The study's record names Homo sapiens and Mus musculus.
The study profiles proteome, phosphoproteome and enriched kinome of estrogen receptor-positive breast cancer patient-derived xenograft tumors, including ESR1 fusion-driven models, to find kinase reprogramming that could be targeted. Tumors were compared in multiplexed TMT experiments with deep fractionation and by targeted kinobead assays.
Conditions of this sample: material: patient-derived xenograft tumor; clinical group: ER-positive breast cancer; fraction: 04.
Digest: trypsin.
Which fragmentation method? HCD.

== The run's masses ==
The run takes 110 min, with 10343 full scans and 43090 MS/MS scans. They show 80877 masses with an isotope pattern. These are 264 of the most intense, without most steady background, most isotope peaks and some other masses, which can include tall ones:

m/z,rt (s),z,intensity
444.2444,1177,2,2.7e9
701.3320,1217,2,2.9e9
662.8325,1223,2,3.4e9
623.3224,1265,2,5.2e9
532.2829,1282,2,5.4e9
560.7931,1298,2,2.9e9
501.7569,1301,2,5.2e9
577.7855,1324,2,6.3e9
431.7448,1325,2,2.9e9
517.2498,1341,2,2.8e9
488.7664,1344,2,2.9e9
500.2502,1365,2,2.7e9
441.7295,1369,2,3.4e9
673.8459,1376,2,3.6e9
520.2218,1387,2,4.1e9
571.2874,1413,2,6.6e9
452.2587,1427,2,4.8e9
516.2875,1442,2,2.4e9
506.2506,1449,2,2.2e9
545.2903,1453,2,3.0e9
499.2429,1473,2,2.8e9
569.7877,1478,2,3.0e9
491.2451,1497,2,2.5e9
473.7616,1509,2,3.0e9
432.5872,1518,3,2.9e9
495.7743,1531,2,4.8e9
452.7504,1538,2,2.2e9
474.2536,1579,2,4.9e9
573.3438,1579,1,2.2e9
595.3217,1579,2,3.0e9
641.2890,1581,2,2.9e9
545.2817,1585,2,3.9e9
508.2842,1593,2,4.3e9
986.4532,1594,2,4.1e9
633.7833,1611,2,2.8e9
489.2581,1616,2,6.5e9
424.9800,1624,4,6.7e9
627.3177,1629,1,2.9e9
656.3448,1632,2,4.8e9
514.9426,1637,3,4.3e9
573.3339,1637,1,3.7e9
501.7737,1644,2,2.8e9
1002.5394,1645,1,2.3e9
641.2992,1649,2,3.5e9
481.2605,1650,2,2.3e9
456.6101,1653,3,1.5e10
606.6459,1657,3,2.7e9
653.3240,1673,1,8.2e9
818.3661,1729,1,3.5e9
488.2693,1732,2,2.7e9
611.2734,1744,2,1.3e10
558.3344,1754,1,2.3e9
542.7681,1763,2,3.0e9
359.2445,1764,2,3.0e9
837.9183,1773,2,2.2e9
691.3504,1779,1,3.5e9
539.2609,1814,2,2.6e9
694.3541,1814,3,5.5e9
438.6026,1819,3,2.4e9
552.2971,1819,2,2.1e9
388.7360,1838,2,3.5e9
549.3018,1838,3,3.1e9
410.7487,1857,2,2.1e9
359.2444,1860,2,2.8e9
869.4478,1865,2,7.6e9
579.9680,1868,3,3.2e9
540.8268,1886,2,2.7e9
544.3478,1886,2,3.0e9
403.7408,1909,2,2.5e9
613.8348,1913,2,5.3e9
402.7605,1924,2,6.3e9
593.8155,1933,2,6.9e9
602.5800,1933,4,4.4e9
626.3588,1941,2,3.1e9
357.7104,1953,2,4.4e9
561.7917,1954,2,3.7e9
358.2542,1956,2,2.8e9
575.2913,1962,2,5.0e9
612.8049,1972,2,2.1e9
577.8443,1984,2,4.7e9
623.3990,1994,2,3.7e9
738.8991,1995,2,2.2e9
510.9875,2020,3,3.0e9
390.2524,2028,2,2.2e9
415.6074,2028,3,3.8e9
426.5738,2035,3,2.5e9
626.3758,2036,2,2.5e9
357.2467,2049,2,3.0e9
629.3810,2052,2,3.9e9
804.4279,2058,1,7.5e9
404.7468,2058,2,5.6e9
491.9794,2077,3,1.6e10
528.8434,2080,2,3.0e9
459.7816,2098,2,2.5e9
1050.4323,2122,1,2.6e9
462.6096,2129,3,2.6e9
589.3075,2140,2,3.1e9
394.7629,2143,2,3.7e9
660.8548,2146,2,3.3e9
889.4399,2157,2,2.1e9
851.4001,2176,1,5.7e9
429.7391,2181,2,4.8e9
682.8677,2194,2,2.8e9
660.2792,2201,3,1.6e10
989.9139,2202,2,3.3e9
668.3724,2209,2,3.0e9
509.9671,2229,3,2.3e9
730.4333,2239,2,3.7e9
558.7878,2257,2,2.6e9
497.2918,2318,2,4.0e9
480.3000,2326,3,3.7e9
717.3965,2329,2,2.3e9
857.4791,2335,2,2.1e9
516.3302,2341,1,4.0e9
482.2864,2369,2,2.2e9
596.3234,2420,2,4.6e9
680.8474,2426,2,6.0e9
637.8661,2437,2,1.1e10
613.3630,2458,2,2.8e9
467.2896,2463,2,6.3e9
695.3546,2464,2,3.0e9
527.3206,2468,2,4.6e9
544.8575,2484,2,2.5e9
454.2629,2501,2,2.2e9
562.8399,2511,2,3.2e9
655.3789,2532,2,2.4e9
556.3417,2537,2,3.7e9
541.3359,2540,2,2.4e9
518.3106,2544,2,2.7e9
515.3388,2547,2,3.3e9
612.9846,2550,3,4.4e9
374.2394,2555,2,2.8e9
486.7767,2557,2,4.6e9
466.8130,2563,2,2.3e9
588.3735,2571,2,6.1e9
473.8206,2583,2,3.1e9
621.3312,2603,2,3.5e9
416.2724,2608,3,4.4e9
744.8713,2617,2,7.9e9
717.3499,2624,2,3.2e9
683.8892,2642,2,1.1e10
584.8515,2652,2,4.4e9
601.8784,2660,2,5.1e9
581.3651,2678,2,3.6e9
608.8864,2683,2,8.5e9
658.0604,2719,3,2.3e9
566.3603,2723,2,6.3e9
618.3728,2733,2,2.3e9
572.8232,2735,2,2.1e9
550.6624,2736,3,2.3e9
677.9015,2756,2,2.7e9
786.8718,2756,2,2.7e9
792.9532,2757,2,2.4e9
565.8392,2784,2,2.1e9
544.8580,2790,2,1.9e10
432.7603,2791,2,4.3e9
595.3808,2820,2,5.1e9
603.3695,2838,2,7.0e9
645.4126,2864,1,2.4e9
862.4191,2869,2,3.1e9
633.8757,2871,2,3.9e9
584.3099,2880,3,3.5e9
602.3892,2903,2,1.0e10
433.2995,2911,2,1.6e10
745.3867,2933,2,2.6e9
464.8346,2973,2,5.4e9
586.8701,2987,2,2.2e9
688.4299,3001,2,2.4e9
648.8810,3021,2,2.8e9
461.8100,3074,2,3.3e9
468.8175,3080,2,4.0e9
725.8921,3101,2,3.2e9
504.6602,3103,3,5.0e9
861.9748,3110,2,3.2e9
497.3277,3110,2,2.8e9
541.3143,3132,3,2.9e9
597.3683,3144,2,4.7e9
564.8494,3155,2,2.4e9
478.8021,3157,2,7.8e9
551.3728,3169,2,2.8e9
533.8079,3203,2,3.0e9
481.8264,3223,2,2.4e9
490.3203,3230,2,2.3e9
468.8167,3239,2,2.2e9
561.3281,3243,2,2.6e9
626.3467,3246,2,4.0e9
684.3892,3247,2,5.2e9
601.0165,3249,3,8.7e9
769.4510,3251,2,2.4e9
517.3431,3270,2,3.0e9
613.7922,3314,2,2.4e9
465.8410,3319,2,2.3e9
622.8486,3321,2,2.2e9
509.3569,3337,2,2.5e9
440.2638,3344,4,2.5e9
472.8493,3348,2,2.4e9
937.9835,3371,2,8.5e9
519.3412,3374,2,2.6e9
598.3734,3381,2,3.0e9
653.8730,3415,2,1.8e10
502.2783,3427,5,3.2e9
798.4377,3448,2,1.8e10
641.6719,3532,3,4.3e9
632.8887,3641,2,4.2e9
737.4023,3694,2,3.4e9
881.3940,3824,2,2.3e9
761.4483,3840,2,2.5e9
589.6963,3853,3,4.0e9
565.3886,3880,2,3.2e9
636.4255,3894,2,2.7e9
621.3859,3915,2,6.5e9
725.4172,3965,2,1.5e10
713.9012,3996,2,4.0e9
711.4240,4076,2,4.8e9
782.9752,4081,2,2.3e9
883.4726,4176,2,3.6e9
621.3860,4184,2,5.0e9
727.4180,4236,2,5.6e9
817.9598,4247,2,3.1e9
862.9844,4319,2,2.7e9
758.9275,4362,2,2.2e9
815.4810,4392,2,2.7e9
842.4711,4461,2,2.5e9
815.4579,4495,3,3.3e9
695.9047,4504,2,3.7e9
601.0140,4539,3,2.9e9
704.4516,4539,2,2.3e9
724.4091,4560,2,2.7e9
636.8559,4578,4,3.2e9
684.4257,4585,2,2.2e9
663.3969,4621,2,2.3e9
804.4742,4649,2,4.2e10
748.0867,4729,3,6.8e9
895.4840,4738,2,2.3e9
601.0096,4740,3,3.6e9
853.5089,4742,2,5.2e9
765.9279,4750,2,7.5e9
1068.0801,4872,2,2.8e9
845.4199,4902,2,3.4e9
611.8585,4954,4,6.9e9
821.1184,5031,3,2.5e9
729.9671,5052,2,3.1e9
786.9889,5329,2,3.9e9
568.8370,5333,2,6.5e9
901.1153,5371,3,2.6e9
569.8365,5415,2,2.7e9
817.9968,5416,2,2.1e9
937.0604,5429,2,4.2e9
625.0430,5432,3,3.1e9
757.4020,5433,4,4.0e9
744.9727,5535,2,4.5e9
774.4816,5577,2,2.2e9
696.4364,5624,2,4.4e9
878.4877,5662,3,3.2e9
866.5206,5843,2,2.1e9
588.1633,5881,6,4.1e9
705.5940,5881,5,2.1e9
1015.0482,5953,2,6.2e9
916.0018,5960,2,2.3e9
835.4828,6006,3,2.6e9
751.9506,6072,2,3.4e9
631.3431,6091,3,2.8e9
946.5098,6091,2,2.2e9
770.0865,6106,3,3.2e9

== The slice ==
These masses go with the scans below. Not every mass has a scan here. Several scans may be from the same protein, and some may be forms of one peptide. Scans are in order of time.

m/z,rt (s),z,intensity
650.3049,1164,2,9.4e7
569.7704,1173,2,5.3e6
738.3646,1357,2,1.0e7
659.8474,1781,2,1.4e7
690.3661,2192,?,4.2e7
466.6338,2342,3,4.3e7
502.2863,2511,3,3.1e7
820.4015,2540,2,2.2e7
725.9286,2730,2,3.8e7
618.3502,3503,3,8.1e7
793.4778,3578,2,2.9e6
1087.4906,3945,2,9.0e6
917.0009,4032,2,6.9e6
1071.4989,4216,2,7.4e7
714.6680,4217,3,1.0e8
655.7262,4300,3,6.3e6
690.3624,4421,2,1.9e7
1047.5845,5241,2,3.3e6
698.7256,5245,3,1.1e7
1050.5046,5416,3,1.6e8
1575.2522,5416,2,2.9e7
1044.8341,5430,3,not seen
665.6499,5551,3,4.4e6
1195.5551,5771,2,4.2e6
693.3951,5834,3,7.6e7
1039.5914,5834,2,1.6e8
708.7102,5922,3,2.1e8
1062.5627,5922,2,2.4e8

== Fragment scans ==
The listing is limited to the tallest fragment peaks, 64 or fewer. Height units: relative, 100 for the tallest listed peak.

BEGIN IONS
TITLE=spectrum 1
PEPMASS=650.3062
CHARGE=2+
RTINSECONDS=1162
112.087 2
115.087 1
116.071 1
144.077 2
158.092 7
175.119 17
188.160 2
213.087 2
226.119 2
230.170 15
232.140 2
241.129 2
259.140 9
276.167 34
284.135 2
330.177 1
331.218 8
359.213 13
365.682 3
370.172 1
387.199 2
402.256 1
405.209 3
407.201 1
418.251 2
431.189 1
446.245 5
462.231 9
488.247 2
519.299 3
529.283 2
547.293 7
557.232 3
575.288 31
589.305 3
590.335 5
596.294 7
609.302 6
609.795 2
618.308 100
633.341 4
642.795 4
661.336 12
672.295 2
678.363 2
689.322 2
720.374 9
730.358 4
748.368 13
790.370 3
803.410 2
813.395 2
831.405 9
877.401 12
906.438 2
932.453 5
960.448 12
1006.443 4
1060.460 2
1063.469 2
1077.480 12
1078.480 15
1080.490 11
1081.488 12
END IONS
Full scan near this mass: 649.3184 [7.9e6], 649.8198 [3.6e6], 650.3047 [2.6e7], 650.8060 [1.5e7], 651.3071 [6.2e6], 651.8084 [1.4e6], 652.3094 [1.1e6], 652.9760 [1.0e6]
Plausible peptides:
  [TMT6plex]-ESTNSM[Oxidation]ETR (0.99)
From: Prefoldin subunit 3 (VBP1, P61758, Homo sapiens)
What each peak is: 112.087 immonium R-NH3, 158.092 y1-NH3, 175.119 y1, 230.170 tag ion, 259.140 y2-NH3, 276.167 y2, 331.218 a1, 359.213 b1, 387.199 y3-H2O, 405.209 y3, 418.251 a2, 446.245 b2, 488.247 y4-CH4SO, 519.299 a3, 529.283 b3-H2O, 547.293 b3, 618.308 precursor-CH4SO++, 633.341 a4, 661.336 b4, 689.322 y6-CH4SO, 720.374 a5, 730.358 b5-H2O, 748.368 b5, 790.370 y7-CH4SO, 831.405 b6-CH4SO, 877.401 b6-H2O, 960.448 b7-CH4SO, 1006.443 b7-H2O

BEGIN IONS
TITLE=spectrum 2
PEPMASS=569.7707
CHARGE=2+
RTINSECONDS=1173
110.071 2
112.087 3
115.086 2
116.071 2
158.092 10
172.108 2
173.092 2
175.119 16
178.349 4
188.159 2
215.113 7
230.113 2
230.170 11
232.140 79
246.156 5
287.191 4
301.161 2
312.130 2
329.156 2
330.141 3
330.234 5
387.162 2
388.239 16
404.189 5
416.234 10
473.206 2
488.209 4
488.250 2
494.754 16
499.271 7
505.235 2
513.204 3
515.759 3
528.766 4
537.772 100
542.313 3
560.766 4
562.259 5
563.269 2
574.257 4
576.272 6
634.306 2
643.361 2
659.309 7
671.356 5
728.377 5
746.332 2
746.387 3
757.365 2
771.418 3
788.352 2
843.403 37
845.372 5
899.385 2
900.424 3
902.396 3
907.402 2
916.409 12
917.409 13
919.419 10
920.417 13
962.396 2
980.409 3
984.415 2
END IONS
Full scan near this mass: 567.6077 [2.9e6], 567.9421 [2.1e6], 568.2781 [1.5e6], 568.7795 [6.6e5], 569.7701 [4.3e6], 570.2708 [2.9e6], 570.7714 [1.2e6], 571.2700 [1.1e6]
Plausible peptides:
  [TMT6plex]-GEM[Oxidation]ATGN[Deamidated]GR (0.99)
From: Prefoldin subunit 3 (VBP1, P61758, Homo sapiens)
What each peak is: 112.087 immonium R-NH3, 158.092 y1-NH3, 175.119 y1, 215.113 y2-NH3, 230.113 int. ATG, 230.170 tag ion, 232.140 y2, 287.191 b1, 329.156 y3-H2O, 330.141 y3-NH3, 387.162 y4-NH3, 388.239 a2, 404.189 y4, 416.234 b2, 488.209 y5-NH3, 499.271 b3-CH4SO, 505.235 y5, 537.772 precursor-CH4SO++, 560.766 precursor-H2O++, 563.269 b3, 576.272 y6, 634.306 b4, 659.309 y7-CH4SO, 671.356 b5-CH4SO, 728.377 b6-CH4SO, 788.352 y8-CH4SO, 843.403 b7-CH4SO, 900.424 b8-CH4SO, 907.402 b7

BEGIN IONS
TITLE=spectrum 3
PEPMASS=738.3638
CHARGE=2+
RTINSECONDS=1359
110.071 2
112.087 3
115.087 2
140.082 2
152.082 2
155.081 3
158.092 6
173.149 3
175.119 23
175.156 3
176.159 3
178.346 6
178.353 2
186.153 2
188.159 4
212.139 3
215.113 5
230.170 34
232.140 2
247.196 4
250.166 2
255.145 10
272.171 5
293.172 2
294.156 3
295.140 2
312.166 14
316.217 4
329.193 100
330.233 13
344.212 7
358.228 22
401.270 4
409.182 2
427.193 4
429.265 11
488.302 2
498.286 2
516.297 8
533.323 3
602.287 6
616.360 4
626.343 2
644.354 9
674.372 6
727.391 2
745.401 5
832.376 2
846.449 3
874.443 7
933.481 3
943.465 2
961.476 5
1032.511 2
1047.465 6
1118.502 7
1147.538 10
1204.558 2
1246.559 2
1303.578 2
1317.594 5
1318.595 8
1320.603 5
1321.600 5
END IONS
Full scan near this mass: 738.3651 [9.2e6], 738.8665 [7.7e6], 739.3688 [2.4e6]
Plausible peptides:
  [TMT6plex]-QASQTESADGPR (0.99)
From: KICSTOR complex protein SZT2 (SZT2, Q5T011, Homo sapiens)
What each peak is: 112.087 immonium R-NH3, 155.081 int. GP, 158.092 y1-NH3, 175.119 y1, 230.170 tag ion, 255.145 y2-NH3, 272.171 y2, 312.166 y3-NH3, 329.193 y3, 330.233 a1, 358.228 b1, 401.270 a2, 427.193 y4-NH3, 429.265 b2, 488.302 a3, 498.286 b3-H2O, 516.297 b3, 602.287 y6, 616.360 a4, 626.343 b4-H2O, 644.354 b4, 727.391 b5-H2O, 745.401 b5, 832.376 y8, 846.449 a6, 874.443 b6, 933.481 a7, 943.465 b7-H2O, 961.476 b7, 1032.511 b8, 1047.465 y10, 1118.502 y11, 1147.538 b9, 1204.558 b10

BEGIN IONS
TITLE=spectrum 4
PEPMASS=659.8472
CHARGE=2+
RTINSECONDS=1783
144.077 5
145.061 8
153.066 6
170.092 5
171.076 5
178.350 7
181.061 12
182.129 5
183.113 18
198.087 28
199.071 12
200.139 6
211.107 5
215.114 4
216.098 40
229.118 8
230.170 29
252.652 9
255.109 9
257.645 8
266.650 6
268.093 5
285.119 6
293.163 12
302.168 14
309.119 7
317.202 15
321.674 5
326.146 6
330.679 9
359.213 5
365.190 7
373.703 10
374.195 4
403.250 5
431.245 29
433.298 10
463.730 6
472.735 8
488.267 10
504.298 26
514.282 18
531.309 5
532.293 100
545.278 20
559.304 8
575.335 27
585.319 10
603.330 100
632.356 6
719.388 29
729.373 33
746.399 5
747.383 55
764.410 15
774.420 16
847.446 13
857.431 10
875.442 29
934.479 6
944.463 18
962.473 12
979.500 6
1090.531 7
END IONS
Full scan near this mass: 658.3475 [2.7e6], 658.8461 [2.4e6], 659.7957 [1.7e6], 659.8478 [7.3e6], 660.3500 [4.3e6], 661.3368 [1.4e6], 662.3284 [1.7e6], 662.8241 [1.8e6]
Plausible peptides: unidentified

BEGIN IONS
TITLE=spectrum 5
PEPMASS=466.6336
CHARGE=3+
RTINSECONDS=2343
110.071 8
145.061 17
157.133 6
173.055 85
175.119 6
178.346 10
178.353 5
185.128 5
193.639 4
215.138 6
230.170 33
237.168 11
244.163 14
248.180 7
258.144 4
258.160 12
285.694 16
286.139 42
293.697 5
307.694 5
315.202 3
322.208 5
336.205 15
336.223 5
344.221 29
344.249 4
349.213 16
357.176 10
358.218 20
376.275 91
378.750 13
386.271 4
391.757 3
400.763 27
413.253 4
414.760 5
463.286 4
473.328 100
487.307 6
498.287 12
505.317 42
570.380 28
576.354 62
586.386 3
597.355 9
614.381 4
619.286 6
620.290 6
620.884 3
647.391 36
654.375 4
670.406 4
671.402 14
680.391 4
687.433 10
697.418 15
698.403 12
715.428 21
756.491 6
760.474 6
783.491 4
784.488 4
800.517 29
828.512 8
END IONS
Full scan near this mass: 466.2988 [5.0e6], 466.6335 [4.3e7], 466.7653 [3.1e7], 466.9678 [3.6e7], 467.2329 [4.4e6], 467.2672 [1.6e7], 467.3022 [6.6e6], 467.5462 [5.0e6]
Plausible peptides:
  [TMT6plex]-REVTIPPK[TMT6plex] (0.99)
From: Calpastatin (CAST, P20810, Homo sapiens)
What each peak is: 193.639 b1++, 230.170 tag ion, 237.168 y2++, 258.160 b2++, 285.694 y3++, 307.694 b3++, 349.213 b4-H2O++, 358.218 b4++, 376.275 y1, 386.271 b1, 414.760 b5++, 463.286 b6++, 473.328 y2, 498.287 b2-NH3, 570.380 y3, 586.386 a3, 597.355 b3-NH3, 614.381 b3, 687.433 a4, 697.418 b4-H2O, 698.403 b4-NH3, 715.428 b4, 800.517 a5, 828.512 b5

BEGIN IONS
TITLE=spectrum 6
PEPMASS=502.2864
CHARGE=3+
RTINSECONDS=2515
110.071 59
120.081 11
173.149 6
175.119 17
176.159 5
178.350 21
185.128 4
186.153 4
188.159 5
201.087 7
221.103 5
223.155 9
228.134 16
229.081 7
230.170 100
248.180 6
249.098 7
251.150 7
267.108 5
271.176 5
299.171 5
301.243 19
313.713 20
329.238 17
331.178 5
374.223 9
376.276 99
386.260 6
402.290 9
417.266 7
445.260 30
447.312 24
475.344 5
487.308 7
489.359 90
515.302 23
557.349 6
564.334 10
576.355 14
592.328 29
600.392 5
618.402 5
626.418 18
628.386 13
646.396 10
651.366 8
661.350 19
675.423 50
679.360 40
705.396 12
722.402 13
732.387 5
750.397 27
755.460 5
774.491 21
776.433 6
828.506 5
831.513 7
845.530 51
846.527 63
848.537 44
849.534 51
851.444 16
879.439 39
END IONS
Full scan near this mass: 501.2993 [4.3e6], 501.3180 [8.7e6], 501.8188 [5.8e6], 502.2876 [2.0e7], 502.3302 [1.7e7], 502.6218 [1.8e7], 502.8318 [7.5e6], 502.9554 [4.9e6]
Plausible peptides:
  [TMT6plex]-GSAFSAEHLK[TMT6plex] (0.99)
From: UV radiation resistance-associated gene protein (UVRAG, Q9P2Y5, Homo sapiens)
What each peak is: 110.071 immonium H, 120.081 immonium F, 230.170 tag ion, 313.713 y3++, 374.223 b2, 376.276 y1, 417.266 a3, 445.260 b3, 489.359 y2, 564.334 a4, 592.328 b4, 626.418 y3, 651.366 a5, 661.350 b5-H2O, 679.360 b5, 722.402 a6, 732.387 b6-H2O, 750.397 b6, 755.460 y4, 851.444 a7, 879.439 b7

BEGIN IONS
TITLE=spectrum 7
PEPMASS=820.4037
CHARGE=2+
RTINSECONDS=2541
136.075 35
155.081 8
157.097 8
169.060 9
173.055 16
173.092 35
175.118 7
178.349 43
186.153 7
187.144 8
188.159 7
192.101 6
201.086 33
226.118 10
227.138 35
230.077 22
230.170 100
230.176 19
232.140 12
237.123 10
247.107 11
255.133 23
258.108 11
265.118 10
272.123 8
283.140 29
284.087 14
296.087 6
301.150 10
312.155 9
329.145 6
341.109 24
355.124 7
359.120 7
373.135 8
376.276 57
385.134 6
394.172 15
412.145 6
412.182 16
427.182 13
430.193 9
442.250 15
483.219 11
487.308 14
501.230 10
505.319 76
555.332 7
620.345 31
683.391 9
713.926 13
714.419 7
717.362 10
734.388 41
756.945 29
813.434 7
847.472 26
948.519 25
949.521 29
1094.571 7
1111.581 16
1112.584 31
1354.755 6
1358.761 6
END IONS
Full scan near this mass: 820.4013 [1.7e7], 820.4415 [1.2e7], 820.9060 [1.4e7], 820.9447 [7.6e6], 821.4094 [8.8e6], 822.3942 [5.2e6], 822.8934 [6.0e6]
Plausible peptides:
  AEGDGVYTLNDEK[TMT6plex] (0.99)
From: Haptoglobin (Hp, Q61646, Mus musculus)
What each peak is: 136.075 immonium Y, 173.092 a2, 201.086 b2, 230.077 int. GDG, 230.170 tag ion, 258.108 b3, 272.123 int. DGV, 329.145 int. GDGV, 341.109 int. NDE-H2O, 355.124 b4-H2O, 359.120 int. NDE, 373.135 b4, 376.276 y1, 412.145 b5-H2O, 487.308 y2-H2O, 505.319 y2, 620.345 y3, 717.362 y4-NH3, 734.388 y4, 847.472 y5, 948.519 y6, 949.521 y6 13C, 1111.581 y7

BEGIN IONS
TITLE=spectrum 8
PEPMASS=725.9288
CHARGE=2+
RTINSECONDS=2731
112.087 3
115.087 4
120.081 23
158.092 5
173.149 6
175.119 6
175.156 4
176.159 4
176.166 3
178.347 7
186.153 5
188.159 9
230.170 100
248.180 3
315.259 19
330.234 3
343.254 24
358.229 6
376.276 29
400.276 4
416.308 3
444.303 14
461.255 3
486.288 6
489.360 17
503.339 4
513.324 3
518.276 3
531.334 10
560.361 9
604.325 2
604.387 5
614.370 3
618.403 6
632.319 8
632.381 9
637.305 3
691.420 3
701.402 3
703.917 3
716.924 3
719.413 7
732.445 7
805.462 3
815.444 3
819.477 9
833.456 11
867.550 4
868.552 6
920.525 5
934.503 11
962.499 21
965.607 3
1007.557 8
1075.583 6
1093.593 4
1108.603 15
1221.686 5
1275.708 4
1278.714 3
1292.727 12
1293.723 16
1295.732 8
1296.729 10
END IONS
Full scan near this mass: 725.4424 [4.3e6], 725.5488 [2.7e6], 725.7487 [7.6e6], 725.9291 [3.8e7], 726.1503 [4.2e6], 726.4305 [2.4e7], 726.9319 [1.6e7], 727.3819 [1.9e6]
Plausible peptides:
  [TMT6plex]-LTSTSNELK[TMT6plex] (0.99)
From: UV radiation resistance-associated gene protein (UVRAG, Q9P2Y5, Homo sapiens)
What each peak is: 230.170 tag ion, 315.259 a1, 343.254 b1, 376.276 y1, 416.308 a2, 444.303 b2, 489.360 y2, 503.339 a3, 513.324 b3-H2O, 531.334 b3, 604.387 a4, 614.370 b4-H2O, 618.403 y3, 632.381 b4, 691.420 a5, 701.402 b5-H2O, 716.924 precursor-H2O++, 719.413 b5, 732.445 y4, 805.462 a6, 815.444 b6-H2O, 819.477 y5, 833.456 b6, 920.525 y6, 934.503 a7, 962.499 b7, 1007.557 y7, 1075.583 b8, 1108.603 y8

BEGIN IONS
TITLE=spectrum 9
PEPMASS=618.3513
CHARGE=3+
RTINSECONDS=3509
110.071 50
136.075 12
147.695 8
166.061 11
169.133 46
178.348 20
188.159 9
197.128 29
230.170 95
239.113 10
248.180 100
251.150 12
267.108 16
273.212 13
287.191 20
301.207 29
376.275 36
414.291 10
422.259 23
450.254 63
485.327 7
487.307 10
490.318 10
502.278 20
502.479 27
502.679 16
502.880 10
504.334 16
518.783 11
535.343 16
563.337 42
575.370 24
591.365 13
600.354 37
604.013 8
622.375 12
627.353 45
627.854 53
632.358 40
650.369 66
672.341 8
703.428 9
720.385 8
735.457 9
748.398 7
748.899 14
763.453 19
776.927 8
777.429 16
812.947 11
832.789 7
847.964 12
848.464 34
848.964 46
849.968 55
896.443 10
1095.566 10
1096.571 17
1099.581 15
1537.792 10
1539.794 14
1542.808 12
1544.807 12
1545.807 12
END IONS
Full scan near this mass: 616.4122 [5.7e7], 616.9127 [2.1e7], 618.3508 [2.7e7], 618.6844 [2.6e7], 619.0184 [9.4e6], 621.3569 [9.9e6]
Plausible peptides: no peptide assigned

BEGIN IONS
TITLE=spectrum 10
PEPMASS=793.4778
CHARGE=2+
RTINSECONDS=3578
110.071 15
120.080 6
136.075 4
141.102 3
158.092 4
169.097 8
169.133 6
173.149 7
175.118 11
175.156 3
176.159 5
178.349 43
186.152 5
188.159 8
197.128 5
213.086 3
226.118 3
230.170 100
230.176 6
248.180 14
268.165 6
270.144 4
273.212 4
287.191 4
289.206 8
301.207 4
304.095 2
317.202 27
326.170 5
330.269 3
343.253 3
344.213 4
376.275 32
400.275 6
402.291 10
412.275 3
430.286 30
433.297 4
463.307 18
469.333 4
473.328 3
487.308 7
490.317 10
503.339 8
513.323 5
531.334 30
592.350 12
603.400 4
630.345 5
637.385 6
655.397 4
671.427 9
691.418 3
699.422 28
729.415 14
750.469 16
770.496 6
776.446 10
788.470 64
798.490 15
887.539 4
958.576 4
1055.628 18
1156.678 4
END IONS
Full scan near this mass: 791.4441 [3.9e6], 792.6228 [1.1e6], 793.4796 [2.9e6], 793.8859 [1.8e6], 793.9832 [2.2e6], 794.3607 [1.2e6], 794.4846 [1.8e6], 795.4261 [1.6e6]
Plausible peptides:
  [TMT6plex]-SLTPAVPVESK[TMT6plex] (0.99)
From: Calpastatin (CAST, P20810, Homo sapiens)
What each peak is: 141.102 int. PA-CO, 169.097 int. PA, 169.133 int. VP-CO, 197.128 int. VP, 230.170 tag ion, 268.165 int. PAV, 270.144 int. TPA, 289.206 a1, 317.202 b1, 326.170 int. PVE, 376.275 y1, 402.291 a2, 412.275 b2-H2O, 430.286 b2, 463.307 y2, 503.339 a3, 513.323 b3-H2O, 531.334 b3, 592.350 y3, 671.427 a5, 691.418 y4, 699.422 b5, 770.496 a6, 788.470 y5, 798.490 b6, 887.539 y6, 958.576 y7, 1055.628 y8, 1156.678 y9

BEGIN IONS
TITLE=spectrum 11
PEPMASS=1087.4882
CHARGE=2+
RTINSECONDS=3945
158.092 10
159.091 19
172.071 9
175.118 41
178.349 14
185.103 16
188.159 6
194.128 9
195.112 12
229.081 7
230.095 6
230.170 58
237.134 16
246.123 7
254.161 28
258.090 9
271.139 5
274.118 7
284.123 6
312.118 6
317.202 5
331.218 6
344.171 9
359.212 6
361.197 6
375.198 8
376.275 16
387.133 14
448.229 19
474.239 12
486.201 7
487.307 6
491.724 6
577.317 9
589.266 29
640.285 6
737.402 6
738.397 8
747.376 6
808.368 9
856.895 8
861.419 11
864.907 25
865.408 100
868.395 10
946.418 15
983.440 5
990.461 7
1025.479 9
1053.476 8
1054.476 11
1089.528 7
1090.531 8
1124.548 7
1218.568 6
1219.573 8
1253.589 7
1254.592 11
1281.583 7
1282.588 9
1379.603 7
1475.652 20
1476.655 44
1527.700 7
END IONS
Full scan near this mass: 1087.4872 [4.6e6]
Plausible peptides:
  [TMT6plex]-EDDIEDTMEESGW[Dioxidation]K[TMT6plex] (0.40)
  other (0.60)
From: Transmembrane 9 superfamily member 4 (TM9SF4, Q92544, Homo sapiens), if the peptide is right
What each peak is: 159.091 immonium W, 230.170 tag ion, 331.218 a1, 359.212 b1, 376.275 y1, 474.239 b2, 577.317 y2-NH3, 589.266 b3, 738.397 y4, 946.418 b6

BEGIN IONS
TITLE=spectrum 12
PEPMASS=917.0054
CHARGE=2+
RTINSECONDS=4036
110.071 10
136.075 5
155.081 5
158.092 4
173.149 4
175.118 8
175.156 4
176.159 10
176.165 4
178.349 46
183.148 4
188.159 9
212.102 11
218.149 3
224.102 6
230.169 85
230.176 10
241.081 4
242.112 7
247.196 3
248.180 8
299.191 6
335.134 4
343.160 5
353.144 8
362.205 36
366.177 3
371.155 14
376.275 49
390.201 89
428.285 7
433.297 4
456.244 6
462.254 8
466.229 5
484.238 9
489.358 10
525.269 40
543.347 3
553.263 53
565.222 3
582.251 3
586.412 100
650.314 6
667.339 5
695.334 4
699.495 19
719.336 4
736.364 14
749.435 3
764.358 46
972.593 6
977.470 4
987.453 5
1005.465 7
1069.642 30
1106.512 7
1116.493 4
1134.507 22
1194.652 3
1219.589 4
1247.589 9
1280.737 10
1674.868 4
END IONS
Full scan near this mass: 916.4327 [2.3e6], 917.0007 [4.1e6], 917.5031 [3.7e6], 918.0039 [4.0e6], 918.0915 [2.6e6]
Plausible peptides:
  [TMT6plex]-C[Carbamidomethyl]YPNPGSELPLK[TMT6plex] (0.90)
From: Insulin-like growth factor-binding protein 2 (Igfbp2, P47877, Mus musculus)
What each peak is: 136.075 immonium Y, 155.081 int. PG, 212.102 int. PN, 224.102 int. PGS-H2O, 230.169 tag ion, 242.112 int. PGS, 362.205 a1, 366.177 int. PNPG, 371.155 int. PGSE, 376.275 y1, 390.201 b1, 484.238 int. PGSEL, 489.358 y2, 525.269 a2, 553.263 b2, 582.251 int. PNPGSE, 586.412 y3, 650.314 b3, 699.495 y4, 736.364 a4, 764.358 b4, 972.593 y7, 977.470 a7, 987.453 b7-H2O, 1005.465 b7, 1069.642 y8, 1106.512 a8, 1116.493 b8-H2O, 1134.507 b8, 1219.589 a9, 1247.589 b9, 1280.737 y10

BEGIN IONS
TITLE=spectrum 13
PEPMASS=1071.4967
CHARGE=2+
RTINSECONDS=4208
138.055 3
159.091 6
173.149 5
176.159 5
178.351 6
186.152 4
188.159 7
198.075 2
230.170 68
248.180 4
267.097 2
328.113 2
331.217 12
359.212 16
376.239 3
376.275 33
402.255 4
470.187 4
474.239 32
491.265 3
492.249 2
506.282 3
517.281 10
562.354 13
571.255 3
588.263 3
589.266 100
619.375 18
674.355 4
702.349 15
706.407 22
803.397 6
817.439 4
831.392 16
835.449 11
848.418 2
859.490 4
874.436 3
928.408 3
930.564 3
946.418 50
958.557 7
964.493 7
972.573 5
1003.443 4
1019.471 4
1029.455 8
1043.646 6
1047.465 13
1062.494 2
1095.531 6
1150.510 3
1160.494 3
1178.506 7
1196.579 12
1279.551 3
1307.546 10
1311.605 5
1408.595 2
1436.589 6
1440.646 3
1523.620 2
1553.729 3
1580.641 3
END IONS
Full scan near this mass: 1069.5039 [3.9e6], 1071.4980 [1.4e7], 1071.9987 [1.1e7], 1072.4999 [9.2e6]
Plausible peptides:
  [TMT6plex]-EDDIEDTMEESGWK[TMT6plex] (0.99)
From: Transmembrane 9 superfamily member 4 (TM9SF4, Q92544, Homo sapiens)
What each peak is: 159.091 immonium W, 230.170 tag ion, 331.217 a1, 359.212 b1, 376.275 y1, 474.239 b2, 562.354 y2, 571.255 b3-H2O, 589.266 b3, 619.375 y3, 674.355 a4, 702.349 b4, 706.407 y4, 803.397 a5, 817.439 y5-H2O, 831.392 b5, 835.449 y5, 928.408 b6-H2O, 946.418 b6, 964.493 y6, 1019.471 a7, 1029.455 b7-H2O, 1047.465 b7, 1062.494 precursor-H2O++, 1095.531 y7, 1150.510 a8, 1160.494 b8-H2O, 1178.506 b8, 1196.579 y8, 1279.551 a9, 1307.546 b9, 1311.605 y9, 1408.595 a10, 1436.589 b10, 1440.646 y10, 1523.620 b11, 1553.729 y11, 1580.641 b12

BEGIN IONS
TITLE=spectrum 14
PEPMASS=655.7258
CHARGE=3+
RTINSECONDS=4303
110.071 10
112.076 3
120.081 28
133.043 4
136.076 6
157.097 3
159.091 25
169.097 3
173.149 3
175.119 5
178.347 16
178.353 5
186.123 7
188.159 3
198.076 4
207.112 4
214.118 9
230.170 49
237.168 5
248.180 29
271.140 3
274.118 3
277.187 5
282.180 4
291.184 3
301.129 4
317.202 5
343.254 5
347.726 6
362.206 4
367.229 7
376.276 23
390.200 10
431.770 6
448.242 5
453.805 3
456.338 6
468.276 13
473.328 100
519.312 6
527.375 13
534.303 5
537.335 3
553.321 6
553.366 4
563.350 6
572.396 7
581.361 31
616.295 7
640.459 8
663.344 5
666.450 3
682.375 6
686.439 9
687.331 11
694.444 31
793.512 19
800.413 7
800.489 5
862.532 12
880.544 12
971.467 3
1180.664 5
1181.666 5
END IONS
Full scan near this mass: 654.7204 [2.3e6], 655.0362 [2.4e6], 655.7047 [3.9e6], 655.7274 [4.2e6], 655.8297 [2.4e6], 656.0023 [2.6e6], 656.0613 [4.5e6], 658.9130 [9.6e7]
Plausible peptides:
  [TMT6plex]-HTIIVSWGGVNVPK[TMT6plex] (0.99)
From: Filamin-C (Flnc, Q8VHX6, Mus musculus)
What each peak is: 110.071 immonium H, 157.097 int. GV, 159.091 immonium W, 186.123 int. VN-CO, 214.118 int. VN, 230.170 tag ion, 237.168 y2++, 271.140 int. GVN, 274.118 int. SW, 282.180 b3-H2O++, 291.184 b3++, 301.129 int. WGG, 347.726 b4++, 367.229 b1, 376.276 y1, 431.770 b6-H2O++, 468.276 b2, 473.328 y2, 553.321 b8-H2O++, 553.366 a3, 563.350 b3-H2O, 572.396 y3, 581.361 b3, 666.450 a4, 686.439 y4, 694.444 b4, 793.512 b5, 862.532 b6-H2O, 880.544 b6, 1180.664 b9, 1181.666 b9 13C

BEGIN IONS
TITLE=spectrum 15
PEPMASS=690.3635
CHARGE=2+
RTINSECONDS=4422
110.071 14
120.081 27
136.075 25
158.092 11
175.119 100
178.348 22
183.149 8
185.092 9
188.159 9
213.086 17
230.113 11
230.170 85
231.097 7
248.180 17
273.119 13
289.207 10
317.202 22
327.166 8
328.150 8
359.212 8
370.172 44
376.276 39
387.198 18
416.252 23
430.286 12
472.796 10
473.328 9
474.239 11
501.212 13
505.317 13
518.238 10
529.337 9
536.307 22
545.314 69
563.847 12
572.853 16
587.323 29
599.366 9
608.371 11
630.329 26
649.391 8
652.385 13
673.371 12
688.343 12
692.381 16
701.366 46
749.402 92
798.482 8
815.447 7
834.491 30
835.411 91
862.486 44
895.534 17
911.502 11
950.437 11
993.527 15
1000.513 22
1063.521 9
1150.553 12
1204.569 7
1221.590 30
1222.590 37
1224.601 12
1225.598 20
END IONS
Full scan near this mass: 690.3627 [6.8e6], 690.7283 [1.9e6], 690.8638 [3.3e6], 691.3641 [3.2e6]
Plausible peptides:
  [TMT6plex]-SLDFGIMPDR (0.99)
From: UV radiation resistance-associated gene protein (UVRAG, Q9P2Y5, Homo sapiens)
What each peak is: 120.081 immonium F, 158.092 y1-NH3, 175.119 y1, 185.092 int. PD-CO, 213.086 int. PD, 230.170 tag ion, 273.119 y2-NH3, 289.207 a1, 317.202 b1, 370.172 y3-NH3, 387.198 y3, 430.286 b2, 501.212 y4-NH3, 518.238 y4, 545.314 b3, 688.343 y6, 692.381 b4, 749.402 b5, 834.491 a6, 835.411 y7, 862.486 b6, 950.437 y8, 993.527 b7, 1063.521 y9

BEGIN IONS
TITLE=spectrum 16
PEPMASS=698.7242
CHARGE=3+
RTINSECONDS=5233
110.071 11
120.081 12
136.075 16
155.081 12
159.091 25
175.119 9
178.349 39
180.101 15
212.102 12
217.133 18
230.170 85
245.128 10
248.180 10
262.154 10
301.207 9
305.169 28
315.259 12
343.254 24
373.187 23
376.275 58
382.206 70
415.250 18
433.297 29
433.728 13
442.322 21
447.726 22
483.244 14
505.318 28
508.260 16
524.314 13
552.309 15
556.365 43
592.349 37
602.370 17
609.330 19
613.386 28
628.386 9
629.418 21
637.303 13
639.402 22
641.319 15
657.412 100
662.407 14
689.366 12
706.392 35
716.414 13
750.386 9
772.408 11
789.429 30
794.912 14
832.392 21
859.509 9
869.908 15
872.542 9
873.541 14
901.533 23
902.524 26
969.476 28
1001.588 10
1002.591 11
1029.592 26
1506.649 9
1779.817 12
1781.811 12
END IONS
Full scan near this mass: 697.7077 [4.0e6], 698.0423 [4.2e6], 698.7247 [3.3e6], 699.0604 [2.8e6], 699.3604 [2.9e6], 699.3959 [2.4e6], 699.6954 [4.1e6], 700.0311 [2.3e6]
Plausible peptides:
  [TMT6plex]-IVNTPFQVLM[Oxidation]NSEK[TMT6plex] (0.99)
From: Transmembrane 9 superfamily member 4 (TM9SF4, Q92544, Homo sapiens)
What each peak is: 120.081 immonium F, 230.170 tag ion, 315.259 a1, 343.254 b1, 373.187 int. PFQ, 376.275 y1, 442.322 b2, 505.318 y2, 556.365 b3, 592.349 y3, 629.418 a4, 639.402 b4-H2O, 657.412 b4, 689.366 y4-NH3, 706.392 y4, 789.429 y5-CH4SO, 873.541 a6, 901.533 b6, 1001.588 y7-CH4SO, 1002.591 y7-CH4SO 13C, 1029.592 b7

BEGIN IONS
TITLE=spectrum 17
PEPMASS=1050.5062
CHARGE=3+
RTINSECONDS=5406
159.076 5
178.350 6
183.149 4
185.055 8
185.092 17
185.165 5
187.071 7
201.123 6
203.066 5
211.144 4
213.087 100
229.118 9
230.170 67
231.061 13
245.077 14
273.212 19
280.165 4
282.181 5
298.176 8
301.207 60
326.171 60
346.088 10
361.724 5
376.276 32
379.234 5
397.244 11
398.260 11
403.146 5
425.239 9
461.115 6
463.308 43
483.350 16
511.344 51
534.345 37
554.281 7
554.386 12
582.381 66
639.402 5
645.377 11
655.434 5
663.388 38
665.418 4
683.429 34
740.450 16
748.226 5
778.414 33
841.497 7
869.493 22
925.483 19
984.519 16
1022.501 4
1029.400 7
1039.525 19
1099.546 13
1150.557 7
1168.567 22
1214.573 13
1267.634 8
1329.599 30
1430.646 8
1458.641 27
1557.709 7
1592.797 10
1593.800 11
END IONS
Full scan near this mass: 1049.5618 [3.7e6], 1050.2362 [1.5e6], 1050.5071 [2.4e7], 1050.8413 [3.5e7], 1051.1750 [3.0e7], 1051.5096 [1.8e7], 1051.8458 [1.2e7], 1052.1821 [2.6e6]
Plausible peptides:
  [TMT6plex]-APLATGEDDDDEVPDLVENFDEASK[TMT6plex] (0.99)
From: Transcription factor BTF3 (BTF3, P20290, Homo sapiens)
What each peak is: 159.076 int. TG, 183.149 int. PL-CO, 185.092 int. PD-CO, 187.071 int. GE, 201.123 int. EV-CO, 203.066 int. DD-CO, 211.144 int. PL, 213.087 int. PD, 229.118 int. EV, 230.170 tag ion, 231.061 int. DD, 245.077 int. ED, 273.212 a1, 282.181 int. PLA, 301.207 b1, 326.171 int. EVP, 346.088 int. DDD, 376.276 y1, 398.260 b2, 403.146 int. TGED, 425.239 int. VPDL, 461.115 int. DDDD, 463.308 y2, 483.350 a3, 511.344 b3, 534.345 y3, 554.281 int. PDLVE, 554.386 a4, 582.381 b4, 645.377 y4-H2O, 655.434 a5, 663.388 y4, 665.418 b5-H2O, 683.429 b5, 740.450 b6, 778.414 y5, 841.497 a7, 869.493 b7, 925.483 y6, 984.519 b8, 1022.501 y7-NH3, 1039.525 y7, 1099.546 b9, 1150.557 y8-H2O, 1168.567 y8, 1214.573 b10, 1267.634 y9, 1329.599 b11, 1430.646 a12, 1458.641 b12, 1557.709 b13, 1592.797 y12, 1593.800 y12 13C

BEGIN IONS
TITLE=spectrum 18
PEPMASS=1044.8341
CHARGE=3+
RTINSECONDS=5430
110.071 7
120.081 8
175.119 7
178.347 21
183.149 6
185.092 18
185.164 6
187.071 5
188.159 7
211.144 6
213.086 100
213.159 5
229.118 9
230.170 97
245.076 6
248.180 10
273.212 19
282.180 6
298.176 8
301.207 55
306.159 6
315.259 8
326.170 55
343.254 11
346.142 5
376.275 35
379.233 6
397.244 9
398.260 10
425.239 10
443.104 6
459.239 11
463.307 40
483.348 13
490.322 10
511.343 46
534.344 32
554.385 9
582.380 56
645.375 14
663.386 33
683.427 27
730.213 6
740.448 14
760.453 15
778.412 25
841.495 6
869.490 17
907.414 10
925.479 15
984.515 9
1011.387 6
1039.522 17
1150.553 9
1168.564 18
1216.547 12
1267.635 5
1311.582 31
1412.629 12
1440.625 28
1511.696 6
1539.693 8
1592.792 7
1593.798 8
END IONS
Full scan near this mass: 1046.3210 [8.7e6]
Plausible peptides: none found

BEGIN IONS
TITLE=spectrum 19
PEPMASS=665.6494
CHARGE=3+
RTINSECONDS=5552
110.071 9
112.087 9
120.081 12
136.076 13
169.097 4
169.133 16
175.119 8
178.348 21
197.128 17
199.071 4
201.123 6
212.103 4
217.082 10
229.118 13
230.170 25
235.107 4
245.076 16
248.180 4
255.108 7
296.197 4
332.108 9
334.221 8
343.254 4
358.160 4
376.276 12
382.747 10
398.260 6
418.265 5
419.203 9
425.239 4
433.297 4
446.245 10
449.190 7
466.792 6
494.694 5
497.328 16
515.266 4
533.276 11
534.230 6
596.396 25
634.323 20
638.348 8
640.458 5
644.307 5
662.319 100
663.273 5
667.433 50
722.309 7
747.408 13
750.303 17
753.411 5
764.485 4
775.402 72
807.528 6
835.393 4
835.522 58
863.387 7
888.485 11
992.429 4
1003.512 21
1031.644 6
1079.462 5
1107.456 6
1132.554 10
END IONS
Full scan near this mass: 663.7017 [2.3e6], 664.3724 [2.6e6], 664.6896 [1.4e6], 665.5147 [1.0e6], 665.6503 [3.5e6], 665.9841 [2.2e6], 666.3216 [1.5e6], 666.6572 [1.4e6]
Plausible peptides:
  [TMT6plex]-SESELIDELSEDFD[Dehydrated]R (0.90)
From: Calpastatin (CAST, P20810, Homo sapiens)
What each peak is: 112.087 immonium R-NH3, 120.081 immonium F, 175.119 y1, 230.170 tag ion, 255.108 y2-NH3, 332.108 int. SED, 358.160 int. IDE, 419.203 y3, 446.245 b2, 515.266 b3-H2O, 533.276 b3, 534.230 y4, 634.323 a4, 644.307 b4-H2O, 662.319 b4, 663.273 y5, 747.408 a5, 750.303 y6, 775.402 b5, 863.387 y7, 888.485 b6, 992.429 y8, 1003.512 b7, 1107.456 y9, 1132.554 b8

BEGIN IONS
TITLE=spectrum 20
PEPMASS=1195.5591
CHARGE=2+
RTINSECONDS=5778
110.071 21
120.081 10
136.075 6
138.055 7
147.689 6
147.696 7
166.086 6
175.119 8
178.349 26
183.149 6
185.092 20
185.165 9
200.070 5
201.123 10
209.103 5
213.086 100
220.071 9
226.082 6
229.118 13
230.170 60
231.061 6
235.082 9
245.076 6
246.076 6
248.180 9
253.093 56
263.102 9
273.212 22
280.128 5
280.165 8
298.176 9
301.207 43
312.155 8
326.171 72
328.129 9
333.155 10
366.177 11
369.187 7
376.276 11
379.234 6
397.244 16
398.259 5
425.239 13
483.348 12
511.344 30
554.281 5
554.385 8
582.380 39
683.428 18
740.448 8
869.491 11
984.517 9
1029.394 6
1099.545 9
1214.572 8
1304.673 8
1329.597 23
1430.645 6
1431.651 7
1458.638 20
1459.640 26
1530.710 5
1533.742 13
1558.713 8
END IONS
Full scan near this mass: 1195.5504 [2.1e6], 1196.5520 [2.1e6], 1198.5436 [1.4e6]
Relative to scan 17, the neutral mass is about 759.39 Da lighter. Shared peaks include that scan's b5, b6, b7, b8, b9, b10, b11 and b12. Shifted by that mass: that scan's y6 to 166.086 (y1 here), y7 to 280.128 (y2 here).
Plausible peptides:
  [TMT6plex]-APLATGEDDDDEVPDLVENF (0.99)
From: Transcription factor BTF3 (BTF3, P20290, Homo sapiens)
What each peak is: 120.081 immonium F, 166.086 y1, 230.170 tag ion, 263.102 y2-NH3, 273.212 a1, 280.128 y2, 301.207 b1, 312.155 int. VPD, 326.171 int. EVP, 398.259 b2, 425.239 int. VPDL, 483.348 a3, 511.344 b3, 554.281 int. PDLVE, 554.385 a4, 582.380 b4, 683.428 b5, 740.448 b6, 869.491 b7, 984.517 b8, 1099.545 b9, 1214.572 b10, 1329.597 b11, 1430.645 a12, 1431.651 a12 13C, 1458.638 b12, 1459.640 b12 13C

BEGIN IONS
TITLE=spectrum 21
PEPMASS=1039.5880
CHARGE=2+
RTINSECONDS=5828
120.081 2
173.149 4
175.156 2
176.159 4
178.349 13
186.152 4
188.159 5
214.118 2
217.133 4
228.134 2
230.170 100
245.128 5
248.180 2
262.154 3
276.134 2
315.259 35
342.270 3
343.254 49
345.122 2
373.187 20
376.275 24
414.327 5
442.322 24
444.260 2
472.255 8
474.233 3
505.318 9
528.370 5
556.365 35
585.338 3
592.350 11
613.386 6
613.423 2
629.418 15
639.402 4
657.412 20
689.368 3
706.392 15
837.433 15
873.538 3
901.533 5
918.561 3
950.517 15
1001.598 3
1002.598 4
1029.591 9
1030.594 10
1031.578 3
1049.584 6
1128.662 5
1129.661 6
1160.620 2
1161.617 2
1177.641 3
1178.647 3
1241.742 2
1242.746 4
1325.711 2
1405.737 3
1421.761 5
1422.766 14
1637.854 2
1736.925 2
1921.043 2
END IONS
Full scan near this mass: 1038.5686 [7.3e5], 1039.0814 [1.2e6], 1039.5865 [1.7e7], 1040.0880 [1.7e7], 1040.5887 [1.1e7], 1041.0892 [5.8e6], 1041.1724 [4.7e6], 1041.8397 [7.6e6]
Relative to scan 16, the neutral mass is about 15.99 Da lighter. Shared peaks include scan 16's b3, b4, b6, b7, y1, y2, y3 and y4.
Plausible peptides:
  [TMT6plex]-IVNTPFQVLMNSEK[TMT6plex] (0.99)
From: Transmembrane 9 superfamily member 4 (TM9SF4, Q92544, Homo sapiens)
What each peak is: 120.081 immonium F, 214.118 int. VN, 217.133 int. PF-CO, 228.134 int. QV, 230.170 tag ion, 245.128 int. PF, 276.134 int. FQ, 315.259 a1, 343.254 b1, 373.187 int. PFQ, 376.275 y1, 414.327 a2, 442.322 b2, 472.255 int. PFQV, 474.233 int. TPFQ, 505.318 y2, 528.370 a3, 556.365 b3, 585.338 int. PFQVL, 592.350 y3, 629.418 a4, 639.402 b4-H2O, 657.412 b4, 689.368 y4-NH3, 706.392 y4, 837.433 y5, 873.538 a6, 901.533 b6, 950.517 y6, 1001.598 a7, 1029.591 b7, 1030.594 b7 13C, 1031.578 y7-H2O, 1049.584 y7, 1128.662 b8, 1129.661 b8 13C, 1160.620 y8-NH3, 1161.617 y8-NH3 13C, 1177.641 y8, 1178.647 y8 13C, 1241.742 b9, 1421.761 y10

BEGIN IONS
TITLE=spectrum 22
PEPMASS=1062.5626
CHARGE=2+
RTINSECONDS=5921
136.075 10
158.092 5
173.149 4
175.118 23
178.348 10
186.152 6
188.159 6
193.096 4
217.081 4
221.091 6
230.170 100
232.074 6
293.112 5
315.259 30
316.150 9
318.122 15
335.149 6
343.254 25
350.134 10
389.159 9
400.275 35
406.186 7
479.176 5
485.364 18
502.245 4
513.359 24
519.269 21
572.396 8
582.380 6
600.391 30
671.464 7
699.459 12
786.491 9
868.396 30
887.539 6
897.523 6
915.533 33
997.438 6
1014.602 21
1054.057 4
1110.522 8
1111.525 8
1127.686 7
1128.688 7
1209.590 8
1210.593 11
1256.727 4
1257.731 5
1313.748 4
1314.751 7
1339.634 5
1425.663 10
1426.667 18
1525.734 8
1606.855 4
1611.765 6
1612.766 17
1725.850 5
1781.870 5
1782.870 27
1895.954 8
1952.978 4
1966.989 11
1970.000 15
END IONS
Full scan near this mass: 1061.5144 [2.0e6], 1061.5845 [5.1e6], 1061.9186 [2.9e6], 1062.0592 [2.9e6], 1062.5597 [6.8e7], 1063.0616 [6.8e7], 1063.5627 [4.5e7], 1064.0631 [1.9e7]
Plausible peptides:
  [TMT6plex]-IGLSVSEVIEGYEIAC[Carbamidomethyl]R (0.99)
From: T-complex protein 1 subunit theta (CCT8, P50990, Homo sapiens)
What each peak is: 136.075 immonium Y, 158.092 y1-NH3, 175.118 y1, 193.096 int. GY-CO, 217.081 int. SE, 221.091 int. GY, 230.170 tag ion, 232.074 int. AC[Carbamidomethyl], 293.112 int. YE, 315.259 a1, 316.150 int. VSE, 318.122 y2-NH3, 335.149 y2, 343.254 b1, 350.134 int. EGY, 389.159 y3-NH3, 400.275 b2, 406.186 y3, 479.176 int. EGYE, 485.364 a3, 502.245 y4-NH3, 513.359 b3, 519.269 y4, 572.396 a4, 582.380 b4-H2O, 600.391 b4, 671.464 a5, 699.459 b5, 786.491 b6, 868.396 y7, 887.539 a7, 897.523 b7-H2O, 915.533 b7, 997.438 y8, 1014.602 b8, 1054.057 precursor-NH3++, 1110.522 y9, 1111.525 y9 13C, 1127.686 b9, 1128.688 b9 13C, 1209.590 y10, 1210.593 y10 13C, 1256.727 b10, 1257.731 b10 13C, 1313.748 b11, 1425.663 y12, 1611.765 y14, 1781.870 y16

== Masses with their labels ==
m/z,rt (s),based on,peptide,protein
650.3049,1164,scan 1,[TMT6plex]-ESTNSM[Oxidation]ETR,VBP1
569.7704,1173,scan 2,[TMT6plex]-GEM[Oxidation]ATGN[Deamidated]GR,VBP1
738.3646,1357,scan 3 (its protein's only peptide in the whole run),[TMT6plex]-QASQTESADGPR,SZT2 (rests on one peptide)
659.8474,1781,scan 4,unknown,-
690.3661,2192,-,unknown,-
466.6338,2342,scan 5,[TMT6plex]-REVTIPPK[TMT6plex],CAST
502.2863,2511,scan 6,[TMT6plex]-GSAFSAEHLK[TMT6plex],UVRAG
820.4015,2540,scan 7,AEGDGVYTLNDEK[TMT6plex],Hp
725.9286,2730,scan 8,[TMT6plex]-LTSTSNELK[TMT6plex],UVRAG
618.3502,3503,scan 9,unknown,-
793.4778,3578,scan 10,[TMT6plex]-SLTPAVPVESK[TMT6plex],CAST
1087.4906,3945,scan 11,[TMT6plex]-EDDIEDTMEESGW[Dioxidation]K[TMT6plex] (only a guess),"TM9SF4, if the peptide is right"
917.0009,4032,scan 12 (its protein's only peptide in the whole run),[TMT6plex]-C[Carbamidomethyl]YPNPGSELPLK[TMT6plex],Igfbp2 (rests on one peptide)
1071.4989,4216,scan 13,[TMT6plex]-EDDIEDTMEESGWK[TMT6plex],TM9SF4
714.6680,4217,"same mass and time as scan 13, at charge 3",[TMT6plex]-EDDIEDTMEESGWK[TMT6plex],TM9SF4
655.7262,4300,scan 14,[TMT6plex]-HTIIVSWGGVNVPK[TMT6plex],Flnc
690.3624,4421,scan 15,[TMT6plex]-SLDFGIMPDR,UVRAG
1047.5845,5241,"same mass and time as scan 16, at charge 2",[TMT6plex]-IVNTPFQVLM[Oxidation]NSEK[TMT6plex],TM9SF4
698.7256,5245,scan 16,[TMT6plex]-IVNTPFQVLM[Oxidation]NSEK[TMT6plex],TM9SF4
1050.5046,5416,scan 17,[TMT6plex]-APLATGEDDDDEVPDLVENFDEASK[TMT6plex],BTF3
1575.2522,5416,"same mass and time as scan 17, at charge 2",[TMT6plex]-APLATGEDDDDEVPDLVENFDEASK[TMT6plex],BTF3
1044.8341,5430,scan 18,unknown,-
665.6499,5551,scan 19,[TMT6plex]-SESELIDELSEDFD[Dehydrated]R,CAST
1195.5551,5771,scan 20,[TMT6plex]-APLATGEDDDDEVPDLVENF,BTF3
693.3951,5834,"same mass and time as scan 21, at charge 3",[TMT6plex]-IVNTPFQVLMNSEK[TMT6plex],TM9SF4
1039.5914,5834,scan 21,[TMT6plex]-IVNTPFQVLMNSEK[TMT6plex],TM9SF4
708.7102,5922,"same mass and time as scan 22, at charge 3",[TMT6plex]-IGLSVSEVIEGYEIAC[Carbamidomethyl]R,CCT8
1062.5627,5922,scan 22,[TMT6plex]-IGLSVSEVIEGYEIAC[Carbamidomethyl]R,CCT8

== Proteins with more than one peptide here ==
- Scans 1 and 2: 2 peptides of Prefoldin subunit 3 (VBP1, P61758, Homo sapiens). These scans cover residues 11-19 and 96-104 of its 197 residues.
- Scans 5, 10 and 19: 3 peptides of Calpastatin (CAST, P20810, Homo sapiens). These scans cover residues 133-143, 197-204 and 364-378 of its 708 residues.
- Scans 6, 8 and 15: 3 peptides of UV radiation resistance-associated gene protein (UVRAG, Q9P2Y5, Homo sapiens). These scans cover residues 96-105, 226-234 and 276-285 of its 699 residues.
- Scans 13, 16 and 21: 2 peptides of Transmembrane 9 superfamily member 4 (TM9SF4, Q92544, Homo sapiens). These scans cover residues 85-98 and 315-328 of its 642 residues. Scan 11 may belong here too.
- Scans 17 and 20: 2 peptides of Transcription factor BTF3 (BTF3, P20290, Homo sapiens). These scans cover residues 178-202 of its 206 residues.